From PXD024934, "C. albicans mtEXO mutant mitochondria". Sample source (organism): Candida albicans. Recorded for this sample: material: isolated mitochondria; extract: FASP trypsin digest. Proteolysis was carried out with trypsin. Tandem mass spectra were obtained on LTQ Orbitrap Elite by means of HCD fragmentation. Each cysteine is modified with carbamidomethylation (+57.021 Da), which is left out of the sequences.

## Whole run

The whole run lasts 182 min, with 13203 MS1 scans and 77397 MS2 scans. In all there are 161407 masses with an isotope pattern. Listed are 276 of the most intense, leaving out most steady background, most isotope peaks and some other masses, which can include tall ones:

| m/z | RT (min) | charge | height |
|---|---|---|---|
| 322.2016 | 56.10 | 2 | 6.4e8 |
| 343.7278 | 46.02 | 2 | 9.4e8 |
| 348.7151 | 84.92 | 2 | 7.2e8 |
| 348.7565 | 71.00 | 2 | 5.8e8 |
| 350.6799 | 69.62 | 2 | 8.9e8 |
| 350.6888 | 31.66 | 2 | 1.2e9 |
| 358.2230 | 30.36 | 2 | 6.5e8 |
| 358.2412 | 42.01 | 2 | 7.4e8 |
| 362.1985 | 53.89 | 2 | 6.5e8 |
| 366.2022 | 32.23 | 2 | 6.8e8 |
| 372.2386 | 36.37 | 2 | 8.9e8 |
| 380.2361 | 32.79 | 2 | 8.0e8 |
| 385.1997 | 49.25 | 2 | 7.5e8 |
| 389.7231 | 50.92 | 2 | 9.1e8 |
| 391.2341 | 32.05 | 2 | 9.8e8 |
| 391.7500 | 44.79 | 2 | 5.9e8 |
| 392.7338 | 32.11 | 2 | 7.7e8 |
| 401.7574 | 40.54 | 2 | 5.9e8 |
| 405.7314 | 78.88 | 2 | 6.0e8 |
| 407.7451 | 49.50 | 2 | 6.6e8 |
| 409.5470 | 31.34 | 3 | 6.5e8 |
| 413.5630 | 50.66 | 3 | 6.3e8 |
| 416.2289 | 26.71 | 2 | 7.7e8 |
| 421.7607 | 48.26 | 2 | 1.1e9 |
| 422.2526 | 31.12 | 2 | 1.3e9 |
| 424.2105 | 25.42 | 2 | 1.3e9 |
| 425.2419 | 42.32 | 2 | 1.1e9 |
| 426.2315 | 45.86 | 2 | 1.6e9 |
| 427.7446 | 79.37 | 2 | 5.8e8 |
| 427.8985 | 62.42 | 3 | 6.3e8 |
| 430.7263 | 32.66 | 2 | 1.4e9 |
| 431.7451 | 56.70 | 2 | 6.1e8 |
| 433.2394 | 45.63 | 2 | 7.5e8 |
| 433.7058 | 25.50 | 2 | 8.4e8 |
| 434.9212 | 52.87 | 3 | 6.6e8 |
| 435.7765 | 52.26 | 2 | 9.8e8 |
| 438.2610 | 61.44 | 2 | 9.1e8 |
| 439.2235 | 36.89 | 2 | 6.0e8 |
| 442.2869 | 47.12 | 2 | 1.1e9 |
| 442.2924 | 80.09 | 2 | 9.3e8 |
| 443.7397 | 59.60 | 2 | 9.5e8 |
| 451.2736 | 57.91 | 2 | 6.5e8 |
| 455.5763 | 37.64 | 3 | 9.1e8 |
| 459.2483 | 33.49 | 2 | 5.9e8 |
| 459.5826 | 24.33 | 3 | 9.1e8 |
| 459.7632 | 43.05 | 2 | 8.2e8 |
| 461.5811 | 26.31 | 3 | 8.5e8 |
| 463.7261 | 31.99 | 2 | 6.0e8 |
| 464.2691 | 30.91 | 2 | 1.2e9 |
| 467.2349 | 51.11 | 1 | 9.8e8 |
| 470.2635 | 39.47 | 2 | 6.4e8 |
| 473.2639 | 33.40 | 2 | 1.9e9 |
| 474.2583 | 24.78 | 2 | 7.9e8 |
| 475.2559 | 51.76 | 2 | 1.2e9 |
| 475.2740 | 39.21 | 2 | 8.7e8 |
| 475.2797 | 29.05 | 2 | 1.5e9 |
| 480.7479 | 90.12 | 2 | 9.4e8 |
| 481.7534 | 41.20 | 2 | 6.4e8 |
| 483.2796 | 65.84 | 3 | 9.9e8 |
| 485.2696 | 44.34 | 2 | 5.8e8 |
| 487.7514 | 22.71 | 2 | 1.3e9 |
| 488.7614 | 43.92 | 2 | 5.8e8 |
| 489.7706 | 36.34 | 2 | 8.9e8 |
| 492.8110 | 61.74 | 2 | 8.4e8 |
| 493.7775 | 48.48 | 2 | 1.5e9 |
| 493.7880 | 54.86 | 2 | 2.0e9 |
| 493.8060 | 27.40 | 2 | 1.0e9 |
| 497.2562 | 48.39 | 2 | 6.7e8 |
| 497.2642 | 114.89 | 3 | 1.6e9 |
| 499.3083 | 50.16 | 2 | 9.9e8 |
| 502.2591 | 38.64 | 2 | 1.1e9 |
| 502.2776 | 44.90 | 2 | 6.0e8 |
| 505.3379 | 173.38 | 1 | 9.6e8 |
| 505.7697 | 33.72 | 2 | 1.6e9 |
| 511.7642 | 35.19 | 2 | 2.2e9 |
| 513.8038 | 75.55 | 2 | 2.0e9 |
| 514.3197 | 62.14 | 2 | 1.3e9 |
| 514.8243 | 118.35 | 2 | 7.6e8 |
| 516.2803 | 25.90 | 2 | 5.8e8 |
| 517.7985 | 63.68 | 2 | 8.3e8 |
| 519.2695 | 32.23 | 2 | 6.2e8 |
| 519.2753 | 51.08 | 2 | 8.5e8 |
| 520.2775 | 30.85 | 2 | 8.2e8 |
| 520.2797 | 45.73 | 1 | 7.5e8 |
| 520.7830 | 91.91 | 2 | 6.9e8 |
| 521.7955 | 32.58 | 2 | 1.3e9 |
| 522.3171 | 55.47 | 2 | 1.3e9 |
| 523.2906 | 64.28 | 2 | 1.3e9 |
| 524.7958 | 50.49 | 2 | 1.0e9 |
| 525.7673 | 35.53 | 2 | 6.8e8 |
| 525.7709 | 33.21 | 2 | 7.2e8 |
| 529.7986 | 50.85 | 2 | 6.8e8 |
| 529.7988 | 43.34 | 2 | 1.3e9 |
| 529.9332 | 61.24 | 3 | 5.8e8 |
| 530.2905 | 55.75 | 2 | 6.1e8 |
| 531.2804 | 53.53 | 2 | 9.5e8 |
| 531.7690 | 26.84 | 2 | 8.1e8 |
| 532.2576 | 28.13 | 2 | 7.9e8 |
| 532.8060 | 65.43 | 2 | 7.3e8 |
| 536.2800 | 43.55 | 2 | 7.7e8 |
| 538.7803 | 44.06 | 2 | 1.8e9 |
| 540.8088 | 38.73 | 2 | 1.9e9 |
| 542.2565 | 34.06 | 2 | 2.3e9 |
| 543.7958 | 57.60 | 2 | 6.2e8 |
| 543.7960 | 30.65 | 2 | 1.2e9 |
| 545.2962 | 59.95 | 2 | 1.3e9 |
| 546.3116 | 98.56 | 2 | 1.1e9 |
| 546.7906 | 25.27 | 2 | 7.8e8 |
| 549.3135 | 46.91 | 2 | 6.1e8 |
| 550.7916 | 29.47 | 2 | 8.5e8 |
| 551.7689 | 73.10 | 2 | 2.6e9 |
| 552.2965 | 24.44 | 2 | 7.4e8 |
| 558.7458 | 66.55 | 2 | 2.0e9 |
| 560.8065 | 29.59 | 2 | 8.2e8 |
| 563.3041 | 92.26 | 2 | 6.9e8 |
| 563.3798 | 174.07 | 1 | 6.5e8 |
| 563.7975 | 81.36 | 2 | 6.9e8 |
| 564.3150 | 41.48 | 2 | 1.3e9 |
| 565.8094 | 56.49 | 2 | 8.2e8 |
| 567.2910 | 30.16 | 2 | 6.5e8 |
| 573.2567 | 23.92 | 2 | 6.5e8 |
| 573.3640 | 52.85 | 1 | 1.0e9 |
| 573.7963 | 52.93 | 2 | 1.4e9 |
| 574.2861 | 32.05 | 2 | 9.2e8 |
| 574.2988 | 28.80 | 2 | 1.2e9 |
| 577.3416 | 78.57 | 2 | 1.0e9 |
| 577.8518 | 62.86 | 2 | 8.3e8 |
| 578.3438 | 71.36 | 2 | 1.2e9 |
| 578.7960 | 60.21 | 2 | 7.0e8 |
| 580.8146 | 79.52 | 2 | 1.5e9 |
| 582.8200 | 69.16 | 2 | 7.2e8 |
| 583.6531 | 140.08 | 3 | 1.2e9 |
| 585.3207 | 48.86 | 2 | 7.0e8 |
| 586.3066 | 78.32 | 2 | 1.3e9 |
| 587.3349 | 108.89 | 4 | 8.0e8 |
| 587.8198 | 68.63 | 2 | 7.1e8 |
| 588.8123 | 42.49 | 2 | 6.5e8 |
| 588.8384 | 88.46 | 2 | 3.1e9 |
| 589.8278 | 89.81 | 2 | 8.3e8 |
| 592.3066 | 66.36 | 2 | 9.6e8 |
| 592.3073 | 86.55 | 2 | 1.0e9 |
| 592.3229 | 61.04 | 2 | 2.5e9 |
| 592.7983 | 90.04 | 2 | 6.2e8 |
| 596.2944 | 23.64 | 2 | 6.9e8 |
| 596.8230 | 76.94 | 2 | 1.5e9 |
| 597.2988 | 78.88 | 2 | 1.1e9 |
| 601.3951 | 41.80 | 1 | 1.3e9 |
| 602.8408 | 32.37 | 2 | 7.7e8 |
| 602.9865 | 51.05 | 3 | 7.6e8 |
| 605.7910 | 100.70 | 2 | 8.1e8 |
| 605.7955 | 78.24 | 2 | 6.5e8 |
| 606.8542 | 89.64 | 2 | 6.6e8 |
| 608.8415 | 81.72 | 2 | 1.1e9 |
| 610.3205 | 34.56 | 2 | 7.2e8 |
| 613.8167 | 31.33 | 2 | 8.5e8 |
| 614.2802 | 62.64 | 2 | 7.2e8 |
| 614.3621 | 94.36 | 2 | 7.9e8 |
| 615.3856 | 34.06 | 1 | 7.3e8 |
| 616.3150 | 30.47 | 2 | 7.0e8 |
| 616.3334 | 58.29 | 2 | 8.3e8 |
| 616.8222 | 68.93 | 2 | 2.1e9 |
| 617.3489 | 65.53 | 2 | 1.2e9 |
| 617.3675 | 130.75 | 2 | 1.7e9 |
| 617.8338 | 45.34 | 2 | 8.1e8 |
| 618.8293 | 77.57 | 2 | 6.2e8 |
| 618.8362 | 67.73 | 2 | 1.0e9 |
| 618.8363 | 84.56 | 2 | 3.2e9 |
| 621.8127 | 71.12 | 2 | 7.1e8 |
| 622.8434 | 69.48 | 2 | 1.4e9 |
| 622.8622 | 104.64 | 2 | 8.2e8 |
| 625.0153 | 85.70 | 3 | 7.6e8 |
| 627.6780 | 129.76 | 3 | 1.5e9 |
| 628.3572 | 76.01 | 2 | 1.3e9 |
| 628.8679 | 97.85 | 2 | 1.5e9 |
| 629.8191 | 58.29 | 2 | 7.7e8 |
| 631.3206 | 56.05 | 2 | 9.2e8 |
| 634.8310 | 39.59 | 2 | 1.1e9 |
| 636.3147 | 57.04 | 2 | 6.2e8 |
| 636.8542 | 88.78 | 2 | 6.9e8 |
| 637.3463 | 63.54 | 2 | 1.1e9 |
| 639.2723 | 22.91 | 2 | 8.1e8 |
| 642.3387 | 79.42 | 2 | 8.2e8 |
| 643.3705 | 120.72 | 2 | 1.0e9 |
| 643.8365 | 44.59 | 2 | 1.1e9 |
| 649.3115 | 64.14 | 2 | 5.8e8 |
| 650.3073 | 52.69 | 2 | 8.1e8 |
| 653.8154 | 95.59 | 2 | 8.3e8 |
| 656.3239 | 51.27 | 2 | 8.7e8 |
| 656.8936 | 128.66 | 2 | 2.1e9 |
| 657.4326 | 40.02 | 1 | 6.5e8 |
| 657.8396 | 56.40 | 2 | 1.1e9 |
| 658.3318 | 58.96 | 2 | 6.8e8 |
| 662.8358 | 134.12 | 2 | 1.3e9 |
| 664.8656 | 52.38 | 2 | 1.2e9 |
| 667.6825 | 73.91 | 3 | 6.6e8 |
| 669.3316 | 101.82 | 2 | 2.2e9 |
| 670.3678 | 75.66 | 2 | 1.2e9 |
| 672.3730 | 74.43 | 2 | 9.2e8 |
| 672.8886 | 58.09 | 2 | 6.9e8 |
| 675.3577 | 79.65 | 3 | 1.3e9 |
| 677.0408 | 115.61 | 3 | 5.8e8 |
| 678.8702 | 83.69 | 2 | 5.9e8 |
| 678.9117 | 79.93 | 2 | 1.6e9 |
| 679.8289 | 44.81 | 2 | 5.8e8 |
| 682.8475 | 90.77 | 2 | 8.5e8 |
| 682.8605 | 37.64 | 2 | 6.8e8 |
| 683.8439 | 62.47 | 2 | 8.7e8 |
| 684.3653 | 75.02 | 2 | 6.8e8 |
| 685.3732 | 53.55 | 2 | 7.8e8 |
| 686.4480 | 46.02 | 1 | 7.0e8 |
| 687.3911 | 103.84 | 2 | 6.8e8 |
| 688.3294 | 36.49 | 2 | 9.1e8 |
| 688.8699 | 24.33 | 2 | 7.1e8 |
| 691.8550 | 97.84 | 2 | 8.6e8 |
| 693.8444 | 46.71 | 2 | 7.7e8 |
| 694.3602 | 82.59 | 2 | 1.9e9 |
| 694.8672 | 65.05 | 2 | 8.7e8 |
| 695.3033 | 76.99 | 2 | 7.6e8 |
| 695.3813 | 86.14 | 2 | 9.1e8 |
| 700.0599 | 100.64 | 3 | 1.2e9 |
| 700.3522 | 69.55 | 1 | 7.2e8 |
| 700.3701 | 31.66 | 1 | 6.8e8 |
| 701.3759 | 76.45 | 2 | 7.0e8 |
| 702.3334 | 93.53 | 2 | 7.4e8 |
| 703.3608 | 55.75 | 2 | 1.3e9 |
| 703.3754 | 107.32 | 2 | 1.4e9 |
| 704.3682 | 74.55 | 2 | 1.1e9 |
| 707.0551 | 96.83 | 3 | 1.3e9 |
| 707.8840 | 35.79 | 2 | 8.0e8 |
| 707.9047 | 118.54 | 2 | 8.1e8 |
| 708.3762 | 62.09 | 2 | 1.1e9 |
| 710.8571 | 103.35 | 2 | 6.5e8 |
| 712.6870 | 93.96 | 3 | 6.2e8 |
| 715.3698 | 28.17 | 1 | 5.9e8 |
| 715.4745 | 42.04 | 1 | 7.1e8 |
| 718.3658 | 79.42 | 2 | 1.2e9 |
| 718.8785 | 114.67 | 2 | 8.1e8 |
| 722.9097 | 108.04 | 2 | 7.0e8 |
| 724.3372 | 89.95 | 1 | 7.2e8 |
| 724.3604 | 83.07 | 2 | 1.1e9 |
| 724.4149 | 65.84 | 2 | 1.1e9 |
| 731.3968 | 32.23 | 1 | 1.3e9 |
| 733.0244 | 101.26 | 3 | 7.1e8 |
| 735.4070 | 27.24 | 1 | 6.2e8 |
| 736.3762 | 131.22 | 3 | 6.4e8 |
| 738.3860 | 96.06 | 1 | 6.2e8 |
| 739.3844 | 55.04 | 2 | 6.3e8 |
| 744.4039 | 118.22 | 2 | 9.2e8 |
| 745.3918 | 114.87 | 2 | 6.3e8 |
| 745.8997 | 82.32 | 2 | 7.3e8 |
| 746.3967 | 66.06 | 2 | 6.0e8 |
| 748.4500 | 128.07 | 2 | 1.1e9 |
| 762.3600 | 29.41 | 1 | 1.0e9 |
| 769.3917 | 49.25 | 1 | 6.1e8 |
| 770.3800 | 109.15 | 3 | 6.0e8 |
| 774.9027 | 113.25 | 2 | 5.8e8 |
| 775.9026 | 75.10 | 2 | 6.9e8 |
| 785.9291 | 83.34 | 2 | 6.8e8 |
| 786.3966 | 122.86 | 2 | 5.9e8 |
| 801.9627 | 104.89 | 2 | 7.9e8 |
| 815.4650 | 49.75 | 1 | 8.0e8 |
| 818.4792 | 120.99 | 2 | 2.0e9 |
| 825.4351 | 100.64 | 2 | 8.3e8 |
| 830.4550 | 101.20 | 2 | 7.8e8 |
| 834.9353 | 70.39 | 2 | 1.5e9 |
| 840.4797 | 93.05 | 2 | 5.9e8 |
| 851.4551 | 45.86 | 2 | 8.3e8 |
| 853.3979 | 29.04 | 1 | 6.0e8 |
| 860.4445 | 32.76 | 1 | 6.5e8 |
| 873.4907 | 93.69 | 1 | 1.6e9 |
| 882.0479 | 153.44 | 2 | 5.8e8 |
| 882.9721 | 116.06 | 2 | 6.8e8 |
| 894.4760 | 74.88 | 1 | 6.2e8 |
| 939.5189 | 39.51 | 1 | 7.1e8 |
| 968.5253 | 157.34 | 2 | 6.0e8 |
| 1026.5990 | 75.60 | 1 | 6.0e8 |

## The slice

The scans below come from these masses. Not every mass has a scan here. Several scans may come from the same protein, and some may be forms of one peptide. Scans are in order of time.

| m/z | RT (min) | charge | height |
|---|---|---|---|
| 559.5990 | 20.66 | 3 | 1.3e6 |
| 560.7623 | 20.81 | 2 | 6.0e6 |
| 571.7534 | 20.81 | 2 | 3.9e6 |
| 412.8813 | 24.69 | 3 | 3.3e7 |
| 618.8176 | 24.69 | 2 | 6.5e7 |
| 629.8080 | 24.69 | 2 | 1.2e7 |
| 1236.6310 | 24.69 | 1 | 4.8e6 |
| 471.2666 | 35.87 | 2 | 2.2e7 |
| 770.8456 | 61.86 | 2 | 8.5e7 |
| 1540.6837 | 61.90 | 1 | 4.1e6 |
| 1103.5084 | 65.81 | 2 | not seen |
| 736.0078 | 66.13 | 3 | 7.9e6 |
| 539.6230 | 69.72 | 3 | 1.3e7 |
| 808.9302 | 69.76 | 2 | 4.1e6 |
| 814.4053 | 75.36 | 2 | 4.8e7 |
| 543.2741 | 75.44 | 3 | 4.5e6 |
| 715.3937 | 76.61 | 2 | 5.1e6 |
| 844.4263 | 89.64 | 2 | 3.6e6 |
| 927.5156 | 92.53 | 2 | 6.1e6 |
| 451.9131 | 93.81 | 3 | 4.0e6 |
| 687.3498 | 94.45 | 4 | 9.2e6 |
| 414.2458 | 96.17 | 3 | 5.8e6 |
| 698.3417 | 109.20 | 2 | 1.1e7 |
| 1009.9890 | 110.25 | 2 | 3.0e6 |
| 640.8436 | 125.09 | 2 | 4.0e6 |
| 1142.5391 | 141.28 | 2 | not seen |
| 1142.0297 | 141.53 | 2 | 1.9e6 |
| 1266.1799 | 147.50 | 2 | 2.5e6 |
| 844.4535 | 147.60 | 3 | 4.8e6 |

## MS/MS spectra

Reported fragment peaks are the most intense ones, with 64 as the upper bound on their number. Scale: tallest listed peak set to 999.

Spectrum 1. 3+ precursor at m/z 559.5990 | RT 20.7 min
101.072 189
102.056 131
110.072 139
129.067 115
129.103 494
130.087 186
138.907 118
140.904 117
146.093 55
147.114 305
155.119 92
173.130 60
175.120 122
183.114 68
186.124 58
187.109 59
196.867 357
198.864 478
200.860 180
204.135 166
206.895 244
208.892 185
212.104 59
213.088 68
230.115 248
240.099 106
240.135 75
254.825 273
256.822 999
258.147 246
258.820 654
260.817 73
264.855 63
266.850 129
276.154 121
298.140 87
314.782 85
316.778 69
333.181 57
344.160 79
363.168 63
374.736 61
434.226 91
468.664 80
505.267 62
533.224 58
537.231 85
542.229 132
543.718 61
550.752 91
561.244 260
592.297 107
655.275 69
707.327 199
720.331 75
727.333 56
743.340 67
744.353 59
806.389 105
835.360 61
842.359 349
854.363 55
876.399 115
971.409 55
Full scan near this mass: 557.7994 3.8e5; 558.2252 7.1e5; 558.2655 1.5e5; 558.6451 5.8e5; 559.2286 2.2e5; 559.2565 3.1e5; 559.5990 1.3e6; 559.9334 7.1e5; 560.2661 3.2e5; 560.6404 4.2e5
Best match: QQDGKDAQVDSATEGK
Estimated confidence: 0.99
Not ruled out: none found
Assigned peaks: y1 147.114, y2 204.135, y3 333.181, y4 434.226, y5 505.267, y6 592.297, y7 707.327, y8 806.389, b7 743.340, y1-H2O 129.103, y1-NH3 130.087, y2-H2O 186.124, y2-NH3 187.109, b2-NH3 240.099, b6-NH3 655.275, b7-H2O++ 363.168, b8-NH3 854.363, a1 101.072, a3 344.160, immonium E 102.056

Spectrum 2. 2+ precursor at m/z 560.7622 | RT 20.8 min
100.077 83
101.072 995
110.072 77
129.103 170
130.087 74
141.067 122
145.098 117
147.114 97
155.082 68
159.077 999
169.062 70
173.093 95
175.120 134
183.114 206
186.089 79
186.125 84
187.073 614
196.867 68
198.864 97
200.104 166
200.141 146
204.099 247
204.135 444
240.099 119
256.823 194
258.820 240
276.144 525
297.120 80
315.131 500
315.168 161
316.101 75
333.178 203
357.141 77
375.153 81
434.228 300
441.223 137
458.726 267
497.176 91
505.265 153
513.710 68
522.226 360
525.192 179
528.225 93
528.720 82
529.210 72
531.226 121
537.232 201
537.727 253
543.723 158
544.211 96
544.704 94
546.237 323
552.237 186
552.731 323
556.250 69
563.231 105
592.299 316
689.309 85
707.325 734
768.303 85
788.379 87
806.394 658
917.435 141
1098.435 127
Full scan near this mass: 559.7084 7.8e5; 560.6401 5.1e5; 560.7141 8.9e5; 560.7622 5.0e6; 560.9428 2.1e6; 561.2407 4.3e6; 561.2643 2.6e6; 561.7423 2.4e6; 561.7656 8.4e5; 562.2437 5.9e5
Relative to scan 1, this peptide measures about 556.27 Da lighter. Recurring here: that scan's y1, y2, y3, y4, y5, y6, y7 and y8. Moved by the same mass: that scan's b7 to 187.073 (b2 here).
Best match: DAQVDSATEGK
Estimated confidence: 0.99
Not ruled out: none found
Assigned peaks: y1 147.114, y2 204.135, y3 333.178, y4 434.228, y5 505.265, y6 592.299, y7 707.325, y8 806.394, b2 187.073, b3 315.131, y1-H2O 129.103, y1-NH3 130.087, y2-H2O 186.125, y3-H2O 315.168, y7-H2O 689.309, y8-H2O 788.379, y9-NH3 917.435, y9-H2O++ 458.726, b2-H2O 169.062, b3-H2O 297.120, a2 159.077, int(AT-CO) 145.098, int(AT-H2O) 155.082, int(AT) 173.093, int(AQ) 200.104, int(DSAT) 375.153, immonium Q 101.072

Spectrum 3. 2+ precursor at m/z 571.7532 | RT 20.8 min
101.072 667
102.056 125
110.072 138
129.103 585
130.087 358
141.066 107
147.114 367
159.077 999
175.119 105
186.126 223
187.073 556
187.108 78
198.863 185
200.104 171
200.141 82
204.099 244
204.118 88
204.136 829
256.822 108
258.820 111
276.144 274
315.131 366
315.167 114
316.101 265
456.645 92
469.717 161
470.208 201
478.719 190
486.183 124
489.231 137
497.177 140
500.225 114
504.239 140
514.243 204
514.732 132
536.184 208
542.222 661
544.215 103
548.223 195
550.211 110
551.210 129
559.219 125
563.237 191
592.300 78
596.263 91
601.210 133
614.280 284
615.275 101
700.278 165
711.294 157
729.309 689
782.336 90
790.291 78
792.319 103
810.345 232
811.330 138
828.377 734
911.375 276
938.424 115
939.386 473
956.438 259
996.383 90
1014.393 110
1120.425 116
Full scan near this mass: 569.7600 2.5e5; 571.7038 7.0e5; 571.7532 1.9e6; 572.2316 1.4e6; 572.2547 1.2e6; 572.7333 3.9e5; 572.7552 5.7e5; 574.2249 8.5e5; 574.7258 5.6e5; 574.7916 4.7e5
Against scan 2, this peptide measures about 21.98 Da heavier. Shared peaks include that scan's b2, b3, y1, y2 and y6. Moved by the same mass: scan 2's y7 to 729.309, y8 to 828.377.
Best match: DAQVDSATEGK + a sodium ion in place of a proton (+21.982 Da) (site open)
Estimated confidence: 0.90
Not ruled out: none found
Assigned peaks: y1 147.114, y2 204.136, y6 592.300, y7 729.309, y8 828.377, y9 956.438, y9++ 478.719, y10++ 514.243, b2 187.073, b3 315.131, b5 551.210, b10 996.383, y1-H2O 129.103, y1-NH3 130.087, y2-H2O 186.126, y2-NH3 187.108, y3-H2O 315.167, y7-H2O 711.294, y9-H2O 938.424, y9-H2O++ 469.717, y9-NH3++ 470.208, b8-H2O 792.319, a2 159.077, prec-NH3++ 563.237, int(AQ) 200.104, immonium Q 101.072, immonium E 102.056

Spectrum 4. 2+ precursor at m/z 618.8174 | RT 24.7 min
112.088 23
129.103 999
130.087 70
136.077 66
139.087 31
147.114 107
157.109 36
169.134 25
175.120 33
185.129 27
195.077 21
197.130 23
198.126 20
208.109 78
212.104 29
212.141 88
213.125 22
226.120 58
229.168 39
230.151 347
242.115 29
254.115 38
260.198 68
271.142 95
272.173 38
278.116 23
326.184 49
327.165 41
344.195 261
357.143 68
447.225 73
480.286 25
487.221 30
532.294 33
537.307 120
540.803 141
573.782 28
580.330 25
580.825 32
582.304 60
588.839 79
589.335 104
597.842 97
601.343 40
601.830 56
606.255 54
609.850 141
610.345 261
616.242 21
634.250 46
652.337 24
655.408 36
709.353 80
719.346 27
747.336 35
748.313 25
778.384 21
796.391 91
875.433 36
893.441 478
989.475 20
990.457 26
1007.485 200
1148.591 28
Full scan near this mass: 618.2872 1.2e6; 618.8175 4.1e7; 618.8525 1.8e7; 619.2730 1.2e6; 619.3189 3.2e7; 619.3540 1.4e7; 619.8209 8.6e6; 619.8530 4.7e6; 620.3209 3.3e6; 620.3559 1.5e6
Best match: TKNPSGDGGYLK
Estimated confidence: 0.99
Not ruled out: none found
Assigned peaks: y1 147.114, y2 260.198, y4 480.286, y5 537.307, y6 652.337, y7 709.353, y8 796.391, y9 893.441, y9++ 447.225, y10 1007.485, b2 230.151, b3 344.195, y1-H2O 129.103, y1-NH3 130.087, y8-H2O 778.384, y9-H2O 875.433, y10-H2O 989.475, y10-NH3 990.457, b2-H2O 212.141, b2-NH3 213.125, b3-H2O 326.184, b3-NH3 327.165, int(NP) 212.104, int(PSG) 242.115, int(GGY) 278.116, int(PSGD) 357.143, immonium Y 136.077

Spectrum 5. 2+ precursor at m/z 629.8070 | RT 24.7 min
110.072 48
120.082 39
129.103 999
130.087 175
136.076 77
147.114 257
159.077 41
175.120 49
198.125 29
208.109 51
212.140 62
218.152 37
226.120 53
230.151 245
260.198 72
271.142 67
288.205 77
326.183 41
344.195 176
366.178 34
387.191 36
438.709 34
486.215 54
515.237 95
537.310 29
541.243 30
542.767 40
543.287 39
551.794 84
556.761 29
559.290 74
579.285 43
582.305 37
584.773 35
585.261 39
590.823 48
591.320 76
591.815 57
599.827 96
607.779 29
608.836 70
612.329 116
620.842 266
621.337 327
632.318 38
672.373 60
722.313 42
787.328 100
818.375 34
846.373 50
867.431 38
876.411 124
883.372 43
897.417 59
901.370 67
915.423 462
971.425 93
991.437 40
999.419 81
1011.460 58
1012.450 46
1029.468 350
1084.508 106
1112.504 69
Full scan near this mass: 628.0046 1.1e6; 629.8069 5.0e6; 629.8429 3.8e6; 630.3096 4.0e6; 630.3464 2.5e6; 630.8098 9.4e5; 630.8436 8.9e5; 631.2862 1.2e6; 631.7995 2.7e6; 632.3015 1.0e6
Against scan 4, the neutral mass is about 21.98 Da heavier. Recurring here: that scan's b2, b3, y1, y2 and y5. Moved by the same mass: scan 4's y8 to 818.375, y9 to 915.423, y10 to 1029.468.
Best match: TKNPSGDGGYLK + a sodium ion in place of a proton (+21.982 Da) (site open)
Estimated confidence: 0.90
Not ruled out: none found
Assigned peaks: y1 147.114, y2 260.198, y5 537.310, y8 818.375, y9 915.423, y10 1029.468, y10++ 515.237, y11++ 579.285, b2 230.151, b3 344.195, b7 722.313, b10 999.419, b11 1112.504, b11++ 556.761, y1-H2O 129.103, y1-NH3 130.087, y9-H2O 897.417, y10-H2O 1011.460, y10-NH3 1012.450, b2-H2O 212.140, b3-H2O 326.183, a10 971.425, a11 1084.508, immonium Y 136.076

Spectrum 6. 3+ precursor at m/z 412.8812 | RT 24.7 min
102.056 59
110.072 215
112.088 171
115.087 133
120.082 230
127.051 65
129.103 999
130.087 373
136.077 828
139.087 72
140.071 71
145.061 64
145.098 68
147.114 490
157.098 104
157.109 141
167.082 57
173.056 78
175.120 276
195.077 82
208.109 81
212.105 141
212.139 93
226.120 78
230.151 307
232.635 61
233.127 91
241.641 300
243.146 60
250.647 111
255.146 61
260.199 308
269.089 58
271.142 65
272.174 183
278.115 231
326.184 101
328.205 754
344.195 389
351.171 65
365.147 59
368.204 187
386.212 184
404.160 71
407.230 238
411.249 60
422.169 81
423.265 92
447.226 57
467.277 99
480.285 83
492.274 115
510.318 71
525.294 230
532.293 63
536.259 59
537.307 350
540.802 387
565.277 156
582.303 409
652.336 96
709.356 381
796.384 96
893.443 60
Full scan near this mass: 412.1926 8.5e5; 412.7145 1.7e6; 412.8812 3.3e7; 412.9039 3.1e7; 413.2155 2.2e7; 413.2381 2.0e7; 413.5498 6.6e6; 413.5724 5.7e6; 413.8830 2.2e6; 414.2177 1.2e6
Same neutral mass as scan 4, in a different charge state and at about the same time. Recurring here: scan 4's y2, y4, y5, y6, y7, y8, y9 and y9++.
Best match: TKNPSGDGGYLK
Estimated confidence: 0.99
Not ruled out: none found
Assigned peaks: y1 147.114, y2 260.199, y3 423.265, y4 480.285, y5 537.307, y6 652.336, y7 709.356, y8 796.384, y9 893.443, y9++ 447.226, b2 230.151, b3 344.195, y1-H2O 129.103, y1-NH3 130.087, b2-H2O 212.139, b3-H2O 326.184, int(GGY) 278.115, immonium Y 136.077

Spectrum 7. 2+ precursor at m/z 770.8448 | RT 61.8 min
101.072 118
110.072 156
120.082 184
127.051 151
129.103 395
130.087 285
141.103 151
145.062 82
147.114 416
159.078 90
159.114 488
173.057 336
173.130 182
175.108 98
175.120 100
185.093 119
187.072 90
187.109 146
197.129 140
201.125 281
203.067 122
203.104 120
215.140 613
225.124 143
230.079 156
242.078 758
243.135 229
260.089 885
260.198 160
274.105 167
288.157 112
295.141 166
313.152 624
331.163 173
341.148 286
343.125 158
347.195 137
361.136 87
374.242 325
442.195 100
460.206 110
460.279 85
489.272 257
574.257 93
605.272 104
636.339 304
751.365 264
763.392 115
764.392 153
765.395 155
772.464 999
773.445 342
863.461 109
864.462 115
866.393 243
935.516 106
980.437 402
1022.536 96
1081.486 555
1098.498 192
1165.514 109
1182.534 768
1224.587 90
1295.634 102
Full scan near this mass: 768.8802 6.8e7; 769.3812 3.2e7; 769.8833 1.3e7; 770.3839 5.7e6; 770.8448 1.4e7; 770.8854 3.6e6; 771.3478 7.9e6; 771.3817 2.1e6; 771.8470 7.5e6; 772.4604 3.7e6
Best match: GDSVTTNDDFDNLK
Estimated confidence: 0.99
Not ruled out: none found
Assigned peaks: y1 147.114, y2 260.198, y3 374.242, y4 489.272, y5 636.339, y6 751.365, y7 866.393, y8 980.437, y9 1081.486, y10 1182.534, b2 173.057, b3 260.089, b5 460.206, y1-H2O 129.103, y1-NH3 130.087, y10-NH3 1165.514, b3-H2O 242.078, b4-H2O 341.148, b5-H2O 442.195, a2 145.062, int(SV-CO) 159.114, int(VT-CO) 173.130, int(TT-CO) 175.108, int(TT-H2O) 185.093, int(SV) 187.109, int(VT) 201.125, int(DS) 203.067, int(TT) 203.104, int(ND) 230.079, int(SVT) 288.157, immonium F 120.082

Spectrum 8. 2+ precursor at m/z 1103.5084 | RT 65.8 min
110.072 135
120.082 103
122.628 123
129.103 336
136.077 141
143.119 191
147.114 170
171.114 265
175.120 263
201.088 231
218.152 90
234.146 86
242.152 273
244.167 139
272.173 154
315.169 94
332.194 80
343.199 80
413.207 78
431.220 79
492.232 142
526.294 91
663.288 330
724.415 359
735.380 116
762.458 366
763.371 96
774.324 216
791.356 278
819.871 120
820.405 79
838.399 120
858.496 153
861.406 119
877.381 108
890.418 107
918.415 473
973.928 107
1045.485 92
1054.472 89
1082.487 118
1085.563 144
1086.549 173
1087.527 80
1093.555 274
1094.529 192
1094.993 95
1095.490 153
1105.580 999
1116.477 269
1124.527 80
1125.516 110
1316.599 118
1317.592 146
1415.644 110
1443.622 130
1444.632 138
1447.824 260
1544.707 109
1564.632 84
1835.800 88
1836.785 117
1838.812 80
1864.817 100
Best match: GLAEPTGHGFDAYVQGNCNAK
Estimated confidence: 0.99
Not ruled out: none found
Assigned peaks: y1 147.114, y2 218.152, y3 332.194, y4 492.232, y6 663.288, y7 791.356, y8 890.418, y10 1124.527, y13 1443.622, y17 1835.800, y17++ 918.415, b2 171.114, b3 242.152, b8 763.371, b9 820.405, b11 1082.487, b13 1316.599, b14 1415.644, y1-H2O 129.103, y3-NH3 315.169, y7-NH3 774.324, y18-H2O++ 973.928, a2 143.119, a8 735.380, prec-NH3++ 1094.993, immonium H 110.072, immonium F 120.082, immonium Y 136.077, prec-NH3++ isotope 1095.490, b13 isotope 1317.592, y13 isotope 1444.632

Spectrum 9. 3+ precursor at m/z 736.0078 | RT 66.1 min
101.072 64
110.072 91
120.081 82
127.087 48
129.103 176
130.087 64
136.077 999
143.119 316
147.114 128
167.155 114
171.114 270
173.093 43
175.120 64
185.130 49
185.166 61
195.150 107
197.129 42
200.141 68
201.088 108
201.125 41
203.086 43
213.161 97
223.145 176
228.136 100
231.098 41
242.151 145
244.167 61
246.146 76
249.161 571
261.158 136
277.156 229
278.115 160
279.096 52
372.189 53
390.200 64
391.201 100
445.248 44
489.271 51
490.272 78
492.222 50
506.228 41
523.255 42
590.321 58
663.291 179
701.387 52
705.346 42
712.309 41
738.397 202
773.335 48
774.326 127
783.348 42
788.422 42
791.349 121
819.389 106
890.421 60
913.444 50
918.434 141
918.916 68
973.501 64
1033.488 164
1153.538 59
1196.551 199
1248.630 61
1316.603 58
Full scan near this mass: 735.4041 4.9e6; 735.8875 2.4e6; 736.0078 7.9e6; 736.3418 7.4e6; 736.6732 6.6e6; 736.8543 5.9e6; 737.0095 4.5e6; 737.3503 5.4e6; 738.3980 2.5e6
Same neutral mass as scan 8, at another charge and at about the same time. Recurring here: scan 8's b2, b3, b13, y1, y4, y6, y7 and y8.
Best match: GLAEPTGHGFDAYVQGNCNAK
Estimated confidence: 0.90
Not ruled out: none found
Assigned peaks: y1 147.114, y4 492.222, y6 663.291, y7 791.349, y8 890.421, b2 171.114, b3 242.151, b12 1153.538, b13 1316.603, y1-H2O 129.103, y1-NH3 130.087, y2-H2O 200.141, y2-NH3 201.125, y7-NH3 774.326, a2 143.119, int(YVQ) 391.201, immonium Q 101.072, immonium H 110.072, immonium F 120.081, immonium Y 136.077
Likely also present: YLYDVNDTVENK (2+), giving y2 261.158, b2 277.156, y3 390.200, y4 489.271, y5 590.321, y6 705.346, y7 819.389, y9 1033.488, y10 1196.551

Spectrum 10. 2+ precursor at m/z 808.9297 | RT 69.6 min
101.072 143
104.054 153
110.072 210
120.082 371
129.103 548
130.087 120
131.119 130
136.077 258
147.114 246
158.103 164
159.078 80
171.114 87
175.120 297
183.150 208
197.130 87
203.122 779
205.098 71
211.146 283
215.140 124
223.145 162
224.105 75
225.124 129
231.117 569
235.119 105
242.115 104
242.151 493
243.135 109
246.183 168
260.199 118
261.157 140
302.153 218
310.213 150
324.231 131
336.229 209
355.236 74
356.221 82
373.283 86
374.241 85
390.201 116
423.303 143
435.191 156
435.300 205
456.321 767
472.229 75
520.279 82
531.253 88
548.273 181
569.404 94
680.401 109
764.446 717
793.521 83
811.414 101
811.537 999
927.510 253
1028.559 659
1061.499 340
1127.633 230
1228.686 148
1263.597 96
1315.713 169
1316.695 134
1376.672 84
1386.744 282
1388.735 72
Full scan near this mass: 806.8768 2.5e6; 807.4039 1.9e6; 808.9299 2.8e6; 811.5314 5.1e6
Best match: MVASTVTYPHEILR
Estimated confidence: 0.99
Not ruled out: none found
Assigned peaks: y1 175.120, y6 764.446, y7 927.510, y8 1028.559, y9 1127.633, y10 1228.686, y11 1315.713, y12 1386.744, b2 231.117, b3 302.153, b5-H2O 472.229, a2 203.122, int(EIL) 356.221, immonium M 104.054, immonium H 110.072, immonium Y 136.077
Likely also present: LQLTTPACTEINEK (2+), giving y1 147.114, b2 242.151, b3 355.236, y3 390.201, y9 1061.499, y11 1263.597

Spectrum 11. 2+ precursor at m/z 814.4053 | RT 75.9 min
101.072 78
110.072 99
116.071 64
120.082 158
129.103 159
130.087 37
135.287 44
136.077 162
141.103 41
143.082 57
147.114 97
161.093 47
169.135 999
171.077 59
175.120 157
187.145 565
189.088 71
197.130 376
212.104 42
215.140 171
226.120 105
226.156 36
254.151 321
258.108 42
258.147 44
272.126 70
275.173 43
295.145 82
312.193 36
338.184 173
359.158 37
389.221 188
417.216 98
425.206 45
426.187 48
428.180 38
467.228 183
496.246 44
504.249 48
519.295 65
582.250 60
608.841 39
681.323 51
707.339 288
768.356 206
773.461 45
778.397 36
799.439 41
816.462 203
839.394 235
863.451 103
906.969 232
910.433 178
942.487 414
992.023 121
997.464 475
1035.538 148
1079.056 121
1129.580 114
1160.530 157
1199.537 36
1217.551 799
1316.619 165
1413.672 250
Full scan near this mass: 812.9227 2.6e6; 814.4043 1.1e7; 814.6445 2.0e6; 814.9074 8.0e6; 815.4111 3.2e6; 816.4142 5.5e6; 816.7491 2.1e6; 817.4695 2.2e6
Best match: TIPVGYSAASVDEYR
Estimated confidence: 0.99
Not ruled out: none found
Assigned peaks: y1 175.120, y2 338.184, y3 467.228, y4 582.250, y5 681.323, y6 768.356, y7 839.394, y8 910.433, y9 997.464, y10 1160.530, y11 1217.551, y12 1316.619, y13 1413.672, y13++ 707.339, b2 215.140, b3 312.193, y11-H2O 1199.537, b2-H2O 197.130, a2 187.145, int(AA) 143.082, int(PVG) 254.151, int(ASV) 258.147, int(PVGY) 417.216, int(PVGYS) 504.249, immonium Y 136.077

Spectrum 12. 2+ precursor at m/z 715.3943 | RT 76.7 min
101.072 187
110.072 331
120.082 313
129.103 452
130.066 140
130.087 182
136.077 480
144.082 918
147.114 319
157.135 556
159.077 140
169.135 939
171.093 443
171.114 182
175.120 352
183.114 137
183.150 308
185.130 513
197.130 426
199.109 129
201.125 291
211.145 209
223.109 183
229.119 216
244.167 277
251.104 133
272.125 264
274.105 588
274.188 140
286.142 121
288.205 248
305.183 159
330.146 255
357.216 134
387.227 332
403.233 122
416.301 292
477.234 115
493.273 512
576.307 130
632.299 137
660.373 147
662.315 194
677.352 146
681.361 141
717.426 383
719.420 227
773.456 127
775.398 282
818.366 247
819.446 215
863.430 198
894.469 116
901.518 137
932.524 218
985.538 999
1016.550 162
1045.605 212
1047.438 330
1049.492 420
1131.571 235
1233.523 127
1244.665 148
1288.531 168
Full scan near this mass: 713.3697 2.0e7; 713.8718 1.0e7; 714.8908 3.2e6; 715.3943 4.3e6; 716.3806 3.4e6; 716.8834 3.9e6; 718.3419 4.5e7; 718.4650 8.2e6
Best match: ALLDDQLEDIRK via the M+1 peak
Estimated confidence: 0.99
Not ruled out: none found
Assigned peaks: y1 147.114, y3 416.301, y5 660.373, y6 773.456, y7 901.518, y8 1016.550, y9 1131.571, y10 1244.665, b2 185.130, y1-H2O 129.103, y1-NH3 130.087, a2 157.135, immonium Q 101.072

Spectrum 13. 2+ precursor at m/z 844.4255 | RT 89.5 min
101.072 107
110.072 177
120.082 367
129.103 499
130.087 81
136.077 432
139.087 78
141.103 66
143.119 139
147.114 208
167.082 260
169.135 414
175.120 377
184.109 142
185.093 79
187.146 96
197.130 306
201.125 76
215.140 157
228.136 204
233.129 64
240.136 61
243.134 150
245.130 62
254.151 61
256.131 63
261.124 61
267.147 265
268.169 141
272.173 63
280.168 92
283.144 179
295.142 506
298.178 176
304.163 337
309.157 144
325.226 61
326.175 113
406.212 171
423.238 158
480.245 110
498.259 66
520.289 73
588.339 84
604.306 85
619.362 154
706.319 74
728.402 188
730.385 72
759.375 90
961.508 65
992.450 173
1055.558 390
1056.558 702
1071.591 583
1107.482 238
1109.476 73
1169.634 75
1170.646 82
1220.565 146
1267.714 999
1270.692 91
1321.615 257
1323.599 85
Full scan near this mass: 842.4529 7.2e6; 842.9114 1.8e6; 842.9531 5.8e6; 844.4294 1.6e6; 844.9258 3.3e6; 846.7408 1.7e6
Best match: GLPVTIDCEVVNTDR
Estimated confidence: 0.90
Not ruled out: none found
Assigned peaks: y1 175.120, y5 604.306, y8 992.450, y9 1107.482, y10 1220.565, y11 1321.615, y13++ 759.375, b3 268.169, a2 143.119

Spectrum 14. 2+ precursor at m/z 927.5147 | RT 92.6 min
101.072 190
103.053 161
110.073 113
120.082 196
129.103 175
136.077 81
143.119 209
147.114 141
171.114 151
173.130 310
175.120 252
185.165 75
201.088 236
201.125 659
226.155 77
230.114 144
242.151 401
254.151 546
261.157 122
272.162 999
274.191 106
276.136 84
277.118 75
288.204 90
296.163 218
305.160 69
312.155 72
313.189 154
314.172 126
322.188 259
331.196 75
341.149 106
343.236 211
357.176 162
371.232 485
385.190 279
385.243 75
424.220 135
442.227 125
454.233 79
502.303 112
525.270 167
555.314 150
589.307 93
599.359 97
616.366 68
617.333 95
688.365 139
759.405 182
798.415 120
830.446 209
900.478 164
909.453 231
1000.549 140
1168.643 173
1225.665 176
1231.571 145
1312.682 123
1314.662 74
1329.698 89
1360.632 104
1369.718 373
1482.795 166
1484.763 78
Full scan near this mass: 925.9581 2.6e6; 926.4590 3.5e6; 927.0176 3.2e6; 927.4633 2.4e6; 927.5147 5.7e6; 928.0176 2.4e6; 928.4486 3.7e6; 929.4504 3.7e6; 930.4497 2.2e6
Best match: TVAVIGSGPAGLAAADQLNK via the M+1 peak
Estimated confidence: 0.99
Not ruled out: none found
Assigned peaks: y1 147.114, y2 261.157, y4 502.303, y5 617.333, y6 688.365, y7 759.405, y8 830.446, y10 1000.549, y12 1168.643, y13 1225.665, y14 1312.682, y15 1369.718, y16 1482.795, b2 201.125, b3 272.162, b4 371.232, y1-H2O 129.103, b3-H2O 254.151, a2 173.130, a4 343.236, int(VA-CO) 143.119, int(VA) 171.114, int(QL) 242.151, int(AGLA) 313.189, immonium Q 101.072

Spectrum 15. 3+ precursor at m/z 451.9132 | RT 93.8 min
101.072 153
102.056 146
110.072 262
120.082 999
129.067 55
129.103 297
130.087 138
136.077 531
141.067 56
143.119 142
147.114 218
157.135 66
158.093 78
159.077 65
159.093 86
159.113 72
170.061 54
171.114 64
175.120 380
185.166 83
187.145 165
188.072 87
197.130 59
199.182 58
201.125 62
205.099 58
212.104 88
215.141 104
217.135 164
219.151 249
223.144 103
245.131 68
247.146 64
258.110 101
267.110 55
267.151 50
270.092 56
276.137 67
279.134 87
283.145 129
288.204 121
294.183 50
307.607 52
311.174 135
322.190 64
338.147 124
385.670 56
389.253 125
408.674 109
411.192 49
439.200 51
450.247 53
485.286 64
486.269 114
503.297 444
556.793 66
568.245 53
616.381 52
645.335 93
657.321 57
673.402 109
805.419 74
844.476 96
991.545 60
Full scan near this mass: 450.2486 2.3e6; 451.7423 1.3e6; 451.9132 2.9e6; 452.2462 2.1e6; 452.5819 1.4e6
Best match: YFQELGINTIR
Estimated confidence: 0.99
Not ruled out: none found
Assigned peaks: y1 175.120, y2 288.204, y3 389.253, y4 503.297, y5 616.381, y6 673.402, b3 439.200, b4 568.245, y1-NH3 158.093, y4-H2O 485.286, y4-NH3 486.269, a2 283.145, int(LG-CO) 143.119, int(LG) 171.114, int(TI-CO) 187.145, int(TI-H2O) 197.130, int(TI) 215.141, int(QE) 258.110, int(FQ) 276.137, immonium Q 101.072, immonium E 102.056, immonium F 120.082, immonium Y 136.077

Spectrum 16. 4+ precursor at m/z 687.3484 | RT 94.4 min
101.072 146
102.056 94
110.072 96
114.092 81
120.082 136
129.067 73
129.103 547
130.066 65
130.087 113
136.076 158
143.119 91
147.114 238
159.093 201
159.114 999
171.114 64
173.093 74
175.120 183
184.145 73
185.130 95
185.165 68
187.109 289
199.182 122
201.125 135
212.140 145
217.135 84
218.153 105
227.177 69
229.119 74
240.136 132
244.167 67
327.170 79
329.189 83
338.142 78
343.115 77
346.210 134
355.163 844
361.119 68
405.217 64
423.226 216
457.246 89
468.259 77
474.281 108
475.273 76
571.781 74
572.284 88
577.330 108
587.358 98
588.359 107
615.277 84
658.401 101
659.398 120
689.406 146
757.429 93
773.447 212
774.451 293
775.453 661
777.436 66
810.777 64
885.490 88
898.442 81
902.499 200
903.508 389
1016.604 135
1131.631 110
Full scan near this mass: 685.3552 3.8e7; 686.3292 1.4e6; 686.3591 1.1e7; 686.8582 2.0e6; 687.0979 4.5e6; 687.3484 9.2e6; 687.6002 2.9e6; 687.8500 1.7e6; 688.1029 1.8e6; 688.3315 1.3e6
Best match: SVECAIIDHGFEQGWIKPTPPAHR via the M+1 peak
Estimated confidence: 0.55
Not ruled out: other [0.45]
Assigned peaks: y1 175.120, y5 577.330, y8 903.508, y9 1016.604, b2 187.109, b11++ 615.277, y8-H2O 885.490, a2 159.114, int(ECA) 361.119, immonium Q 101.072, immonium E 102.056, immonium H 110.072, immonium F 120.082, immonium W 159.093

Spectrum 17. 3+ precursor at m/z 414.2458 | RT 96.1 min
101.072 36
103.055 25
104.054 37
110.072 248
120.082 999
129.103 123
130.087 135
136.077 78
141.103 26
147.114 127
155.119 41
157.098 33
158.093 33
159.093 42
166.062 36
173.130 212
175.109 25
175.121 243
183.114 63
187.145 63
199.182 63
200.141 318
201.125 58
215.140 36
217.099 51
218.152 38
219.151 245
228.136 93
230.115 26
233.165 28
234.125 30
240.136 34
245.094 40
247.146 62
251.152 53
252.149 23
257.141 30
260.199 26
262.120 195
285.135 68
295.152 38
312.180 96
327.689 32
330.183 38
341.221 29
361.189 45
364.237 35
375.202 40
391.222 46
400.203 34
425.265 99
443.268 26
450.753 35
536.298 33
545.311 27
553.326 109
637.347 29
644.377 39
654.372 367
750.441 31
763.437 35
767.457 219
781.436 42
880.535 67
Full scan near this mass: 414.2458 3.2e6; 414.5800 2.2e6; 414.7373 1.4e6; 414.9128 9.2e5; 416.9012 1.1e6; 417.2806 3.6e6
Best match: VFNLLTQLHR
Estimated confidence: 0.99
Not ruled out: none found
Assigned peaks: y1 175.121, y2 312.180, y3 425.265, y4 553.326, y5 654.372, y5++ 327.689, y6 767.457, y7 880.535, b2 247.146, b3 361.189, y1-NH3 158.093, y2-NH3 295.152, y4-NH3 536.298, y5-NH3 637.347, a2 219.151, int(LT-CO) 187.145, int(NL-CO) 200.141, int(LT) 215.140, int(NL) 228.136, int(TQ) 230.115, int(FN-CO) 234.125, int(LH) 251.152, int(FN) 262.120, int(NLL) 341.221, int(FNL) 375.202, immonium Q 101.072, immonium H 110.072, immonium F 120.082

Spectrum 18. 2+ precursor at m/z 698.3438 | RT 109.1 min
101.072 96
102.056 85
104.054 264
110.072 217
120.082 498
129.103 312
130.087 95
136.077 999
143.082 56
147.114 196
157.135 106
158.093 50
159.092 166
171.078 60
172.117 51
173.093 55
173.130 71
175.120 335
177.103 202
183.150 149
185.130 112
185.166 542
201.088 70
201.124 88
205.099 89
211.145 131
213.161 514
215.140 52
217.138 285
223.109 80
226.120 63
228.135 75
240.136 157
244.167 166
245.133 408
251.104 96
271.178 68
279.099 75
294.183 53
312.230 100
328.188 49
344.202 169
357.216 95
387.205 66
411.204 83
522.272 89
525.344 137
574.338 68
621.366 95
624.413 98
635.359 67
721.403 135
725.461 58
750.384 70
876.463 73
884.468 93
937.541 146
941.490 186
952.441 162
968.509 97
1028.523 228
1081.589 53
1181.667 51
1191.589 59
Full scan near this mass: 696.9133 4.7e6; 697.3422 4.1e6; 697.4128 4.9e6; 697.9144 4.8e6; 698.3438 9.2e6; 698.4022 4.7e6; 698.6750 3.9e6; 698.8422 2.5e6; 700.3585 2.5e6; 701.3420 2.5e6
Best match: GFYSGYFTNLAR
Estimated confidence: 0.99
Not ruled out: none found
Assigned peaks: y1 175.120, y5 574.338, y6 721.403, y7 884.468, y8 941.490, y9 1028.523, y10 1191.589, b2 205.099, y1-NH3 158.093, a2 177.103, immonium F 120.082, immonium Y 136.077
Likely also present: VIVIDVNDPLAPK (2+), giving y1 147.114, b2 213.161, y2 244.167, b3 312.230, y5 525.344, y9 968.509, y10 1081.589

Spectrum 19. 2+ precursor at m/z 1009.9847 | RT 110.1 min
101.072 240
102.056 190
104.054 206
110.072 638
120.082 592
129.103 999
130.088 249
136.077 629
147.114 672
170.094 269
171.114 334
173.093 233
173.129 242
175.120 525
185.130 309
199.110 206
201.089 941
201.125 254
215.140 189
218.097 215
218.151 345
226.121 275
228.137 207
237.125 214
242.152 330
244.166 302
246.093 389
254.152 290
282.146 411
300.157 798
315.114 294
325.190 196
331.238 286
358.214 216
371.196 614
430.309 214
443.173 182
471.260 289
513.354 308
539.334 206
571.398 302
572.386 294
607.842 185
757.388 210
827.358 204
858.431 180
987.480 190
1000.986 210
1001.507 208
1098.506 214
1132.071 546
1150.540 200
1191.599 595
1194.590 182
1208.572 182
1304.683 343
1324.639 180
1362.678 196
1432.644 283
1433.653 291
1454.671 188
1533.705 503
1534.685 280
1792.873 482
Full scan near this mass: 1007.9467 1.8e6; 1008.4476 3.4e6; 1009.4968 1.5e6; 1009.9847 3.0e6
Best match: EAVALTGDDDDDDIAAVIAK via the M+2 peak
Estimated confidence: 0.90
Not ruled out: none found
Assigned peaks: y1 147.114, y2 218.151, y3 331.238, y4 430.309, y6 572.386, y14 1432.644, y15 1533.705, b2 201.089, b3 300.157, b4 371.196, b8 757.388, y1-H2O 129.103, y1-NH3 130.088, y2-NH3 201.125, b3-H2O 282.146, a1 102.056, a2 173.093, int(AVA) 242.152, y14 isotope 1433.653

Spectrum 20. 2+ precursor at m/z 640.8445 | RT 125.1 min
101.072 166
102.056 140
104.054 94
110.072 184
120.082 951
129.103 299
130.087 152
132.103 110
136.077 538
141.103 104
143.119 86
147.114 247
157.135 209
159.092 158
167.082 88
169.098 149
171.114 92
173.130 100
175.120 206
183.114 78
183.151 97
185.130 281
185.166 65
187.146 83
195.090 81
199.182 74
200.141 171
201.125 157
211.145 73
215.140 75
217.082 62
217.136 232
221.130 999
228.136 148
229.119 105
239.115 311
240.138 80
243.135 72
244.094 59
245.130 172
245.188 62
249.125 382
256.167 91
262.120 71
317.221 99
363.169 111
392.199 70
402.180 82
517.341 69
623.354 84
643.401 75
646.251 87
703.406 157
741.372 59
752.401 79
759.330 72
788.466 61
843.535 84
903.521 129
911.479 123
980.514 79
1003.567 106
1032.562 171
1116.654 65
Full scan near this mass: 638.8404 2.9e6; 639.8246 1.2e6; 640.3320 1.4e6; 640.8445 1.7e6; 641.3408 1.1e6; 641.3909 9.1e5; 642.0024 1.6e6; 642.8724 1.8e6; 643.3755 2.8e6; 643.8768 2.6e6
Best match: TFESIADSLGLK
Estimated confidence: 0.99
Not ruled out: none found
Assigned peaks: y1 147.114, y3 317.221, y5 517.341, y7 703.406, y9 903.521, y10 1032.562, b2 249.125, y1-H2O 129.103, y1-NH3 130.087, a2 221.130, immonium E 102.056, immonium F 120.082

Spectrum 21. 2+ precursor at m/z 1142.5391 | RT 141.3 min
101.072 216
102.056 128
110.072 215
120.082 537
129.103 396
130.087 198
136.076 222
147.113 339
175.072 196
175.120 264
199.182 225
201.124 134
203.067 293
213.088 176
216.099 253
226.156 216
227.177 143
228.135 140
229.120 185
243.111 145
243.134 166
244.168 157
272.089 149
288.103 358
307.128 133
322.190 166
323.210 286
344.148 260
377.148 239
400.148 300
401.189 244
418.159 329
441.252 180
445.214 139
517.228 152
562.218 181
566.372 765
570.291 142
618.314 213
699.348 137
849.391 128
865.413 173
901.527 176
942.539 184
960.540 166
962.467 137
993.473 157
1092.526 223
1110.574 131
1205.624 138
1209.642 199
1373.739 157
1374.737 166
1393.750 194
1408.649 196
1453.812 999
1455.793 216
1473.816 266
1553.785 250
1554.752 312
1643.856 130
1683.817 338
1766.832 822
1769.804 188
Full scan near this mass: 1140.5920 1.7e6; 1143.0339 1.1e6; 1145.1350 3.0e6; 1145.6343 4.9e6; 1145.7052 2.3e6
Best match: DSSQVPDFSDIVQGEDLEFR via the M+1 peak
Estimated confidence: 0.90
Not ruled out: none found
Assigned peaks: y1 175.120, y2 322.190, y7 865.413, y8 993.473, y10 1205.624, y13 1554.752, y15 1766.832, b2 203.067, b4 418.159, b5 517.228, b3-H2O 272.089, b4-H2O 400.148, a2 175.072, int(PDFSD) 562.218, immonium Q 101.072, immonium E 102.056, immonium F 120.082

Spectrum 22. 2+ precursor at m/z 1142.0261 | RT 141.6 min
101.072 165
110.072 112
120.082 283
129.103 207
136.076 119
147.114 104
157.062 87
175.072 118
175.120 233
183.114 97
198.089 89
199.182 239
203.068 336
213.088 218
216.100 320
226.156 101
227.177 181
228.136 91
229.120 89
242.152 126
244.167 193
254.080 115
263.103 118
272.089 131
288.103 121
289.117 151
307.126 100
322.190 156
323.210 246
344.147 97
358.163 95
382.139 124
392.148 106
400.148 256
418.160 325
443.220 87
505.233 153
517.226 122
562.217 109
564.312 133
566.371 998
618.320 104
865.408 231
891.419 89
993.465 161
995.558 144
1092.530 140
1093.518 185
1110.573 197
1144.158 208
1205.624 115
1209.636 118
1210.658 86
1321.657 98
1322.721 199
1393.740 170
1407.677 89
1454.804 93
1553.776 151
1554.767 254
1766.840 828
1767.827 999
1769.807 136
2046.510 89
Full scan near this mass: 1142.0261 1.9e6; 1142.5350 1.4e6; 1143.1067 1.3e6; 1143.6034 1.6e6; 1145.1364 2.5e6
Best match: DSSQVPDFSDIVQGEDLEFR
Estimated confidence: 0.99
Not ruled out: none found
Assigned peaks: y1 175.120, y2 322.190, y4 564.312, y7 865.408, y8 993.465, y9 1092.530, y10 1205.624, y12 1407.677, y13 1554.767, y15 1766.840, b2 203.068, b4 418.160, b5 517.226, b3-H2O 272.089, b4-H2O 400.148, a2 175.072, int(EDL) 358.163, int(DLEF) 505.233, int(PDFSD) 562.217, immonium Q 101.072, immonium F 120.082

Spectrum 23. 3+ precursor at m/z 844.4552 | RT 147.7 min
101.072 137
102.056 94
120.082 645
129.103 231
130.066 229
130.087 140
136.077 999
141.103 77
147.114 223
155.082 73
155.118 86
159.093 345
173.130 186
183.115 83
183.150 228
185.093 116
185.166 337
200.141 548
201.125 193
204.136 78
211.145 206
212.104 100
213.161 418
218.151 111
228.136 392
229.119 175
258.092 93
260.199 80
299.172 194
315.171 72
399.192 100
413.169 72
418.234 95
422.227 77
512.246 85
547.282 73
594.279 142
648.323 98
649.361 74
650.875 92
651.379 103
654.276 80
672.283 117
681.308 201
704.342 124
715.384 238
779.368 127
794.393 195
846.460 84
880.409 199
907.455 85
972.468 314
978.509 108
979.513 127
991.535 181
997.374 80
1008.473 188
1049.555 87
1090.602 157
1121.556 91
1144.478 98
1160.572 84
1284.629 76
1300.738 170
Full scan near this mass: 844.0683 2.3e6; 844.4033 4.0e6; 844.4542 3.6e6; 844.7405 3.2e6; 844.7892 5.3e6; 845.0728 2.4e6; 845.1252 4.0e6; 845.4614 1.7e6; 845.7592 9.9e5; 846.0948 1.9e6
Best match: VIIPTAEGSEYAPLVDNLNFQLK
Estimated confidence: 0.90
Not ruled out: none found
Assigned peaks: y1 147.114, y2 260.199, y5 649.361, y8 991.535, y9 1090.602, y11 1300.738, y11++ 650.875, b2 213.161, b11 1160.572, y1-H2O 129.103, y1-NH3 130.087, b10-H2O 979.513, a2 185.166, int(PTAE) 399.192, immonium Q 101.072, immonium E 102.056, immonium F 120.082, immonium Y 136.077, y11++ isotope 651.379
Likely also present: NIAAGNYPSWTAYIQTMTEAEAK (3+), giving y2 218.151, b2 228.136, b3 299.172, y4 418.234, y6 648.323, b7 704.342, y7 779.368, y8 880.409, y9 1008.473, y10 1121.556, y11 1284.629

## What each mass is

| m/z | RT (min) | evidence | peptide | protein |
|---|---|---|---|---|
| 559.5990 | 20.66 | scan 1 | QQDGKDAQVDSATEGK | PXA1 |
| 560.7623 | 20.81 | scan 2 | DAQVDSATEGK | PXA1 |
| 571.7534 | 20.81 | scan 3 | DAQVDSATEGK with a sodium ion in place of a proton (+21.982 Da) (unlocalised) | PXA1 |
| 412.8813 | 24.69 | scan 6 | TKNPSGDGGYLK | PGA4 |
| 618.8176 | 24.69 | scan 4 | TKNPSGDGGYLK | PGA4 |
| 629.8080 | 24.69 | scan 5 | TKNPSGDGGYLK + a sodium ion in place of a proton (+21.982 Da) (site open) | PGA4 |
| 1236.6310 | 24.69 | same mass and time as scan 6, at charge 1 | TKNPSGDGGYLK | PGA4 |
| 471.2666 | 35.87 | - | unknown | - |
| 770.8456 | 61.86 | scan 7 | GDSVTTNDDFDNLK | PGA4 |
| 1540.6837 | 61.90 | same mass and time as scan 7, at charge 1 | GDSVTTNDDFDNLK | PGA4 |
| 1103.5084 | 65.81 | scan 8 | GLAEPTGHGFDAYVQGNCNAK | PGA4 |
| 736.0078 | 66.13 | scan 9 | GLAEPTGHGFDAYVQGNCNAK | PGA4 |
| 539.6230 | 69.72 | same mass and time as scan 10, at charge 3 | MVASTVTYPHEILR | Mitochondrial thiamine pyrophosphate carrier 1 (A0A1D8PIH9) |
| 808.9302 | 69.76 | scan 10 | MVASTVTYPHEILR | Mitochondrial thiamine pyrophosphate carrier 1 (A0A1D8PIH9) |
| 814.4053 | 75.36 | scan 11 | TIPVGYSAASVDEYR | PGA4 |
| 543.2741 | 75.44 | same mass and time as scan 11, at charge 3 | TIPVGYSAASVDEYR | PGA4 |
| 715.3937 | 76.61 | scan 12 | ALLDDQLEDIRK via the M+1 peak | GLT1 |
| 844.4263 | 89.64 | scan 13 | GLPVTIDCEVVNTDR | GLT1 |
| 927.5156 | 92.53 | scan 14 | TVAVIGSGPAGLAAADQLNK via the M+1 peak | GLT1 |
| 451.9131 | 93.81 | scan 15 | YFQELGINTIR | PGA4 |
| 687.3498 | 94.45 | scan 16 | SVECAIIDHGFEQGWIKPTPPAHR via the M+1 peak (uncertain) | GLT1, if the peptide is right |
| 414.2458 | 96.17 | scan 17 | VFNLLTQLHR | PXA1 |
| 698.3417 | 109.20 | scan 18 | GFYSGYFTNLAR | Mitochondrial thiamine pyrophosphate carrier 1 (A0A1D8PIH9) |
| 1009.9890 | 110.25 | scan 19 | EAVALTGDDDDDDIAAVIAK via the M+2 peak | PXA1 |
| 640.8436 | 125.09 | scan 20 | TFESIADSLGLK | GLT1 |
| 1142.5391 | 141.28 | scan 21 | DSSQVPDFSDIVQGEDLEFR via the M+1 peak | Mitochondrial thiamine pyrophosphate carrier 1 (A0A1D8PIH9) |
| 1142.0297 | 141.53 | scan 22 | DSSQVPDFSDIVQGEDLEFR | Mitochondrial thiamine pyrophosphate carrier 1 (A0A1D8PIH9) |
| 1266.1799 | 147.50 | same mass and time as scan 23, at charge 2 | VIIPTAEGSEYAPLVDNLNFQLK | PXA1 |
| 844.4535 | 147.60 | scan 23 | VIIPTAEGSEYAPLVDNLNFQLK | PXA1 |

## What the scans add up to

- Scans 1, 2, 3, 17, 19 and 23: 5 peptides of ATP-binding cassette long-chain fatty acid transporter (PXA1, A0A1D8PRN3). These scans cover residues 434-453, 459-474, 513-522 and 558-580 of its 765 residues.
- Scans 4, 5, 6, 7, 8, 9, 11 and 15: 5 peptides of 1,3-beta-glucanosyltransferase PGA4 (PGA4, Q5AJY5). These scans cover residues 69-79, 184-198, 302-315, 321-332 and 365-385 of its 451 residues.
- Scans 10, 18, 21 and 22: 3 peptides of Mitochondrial thiamine pyrophosphate carrier 1 (CAALFM_C209610WA, A0A1D8PIH9). These scans cover residues 14-33, 280-293 and 323-334 of its 366 residues.
- Scans 12, 13, 14 and 20: 4 peptides of Glutamate synthase [NADH] (GLT1, A0A1D8PDU9). These scans cover residues 141-152, 1307-1321, 1768-1787 and 1890-1901 of its 2126 residues. Scan 16 may belong here too.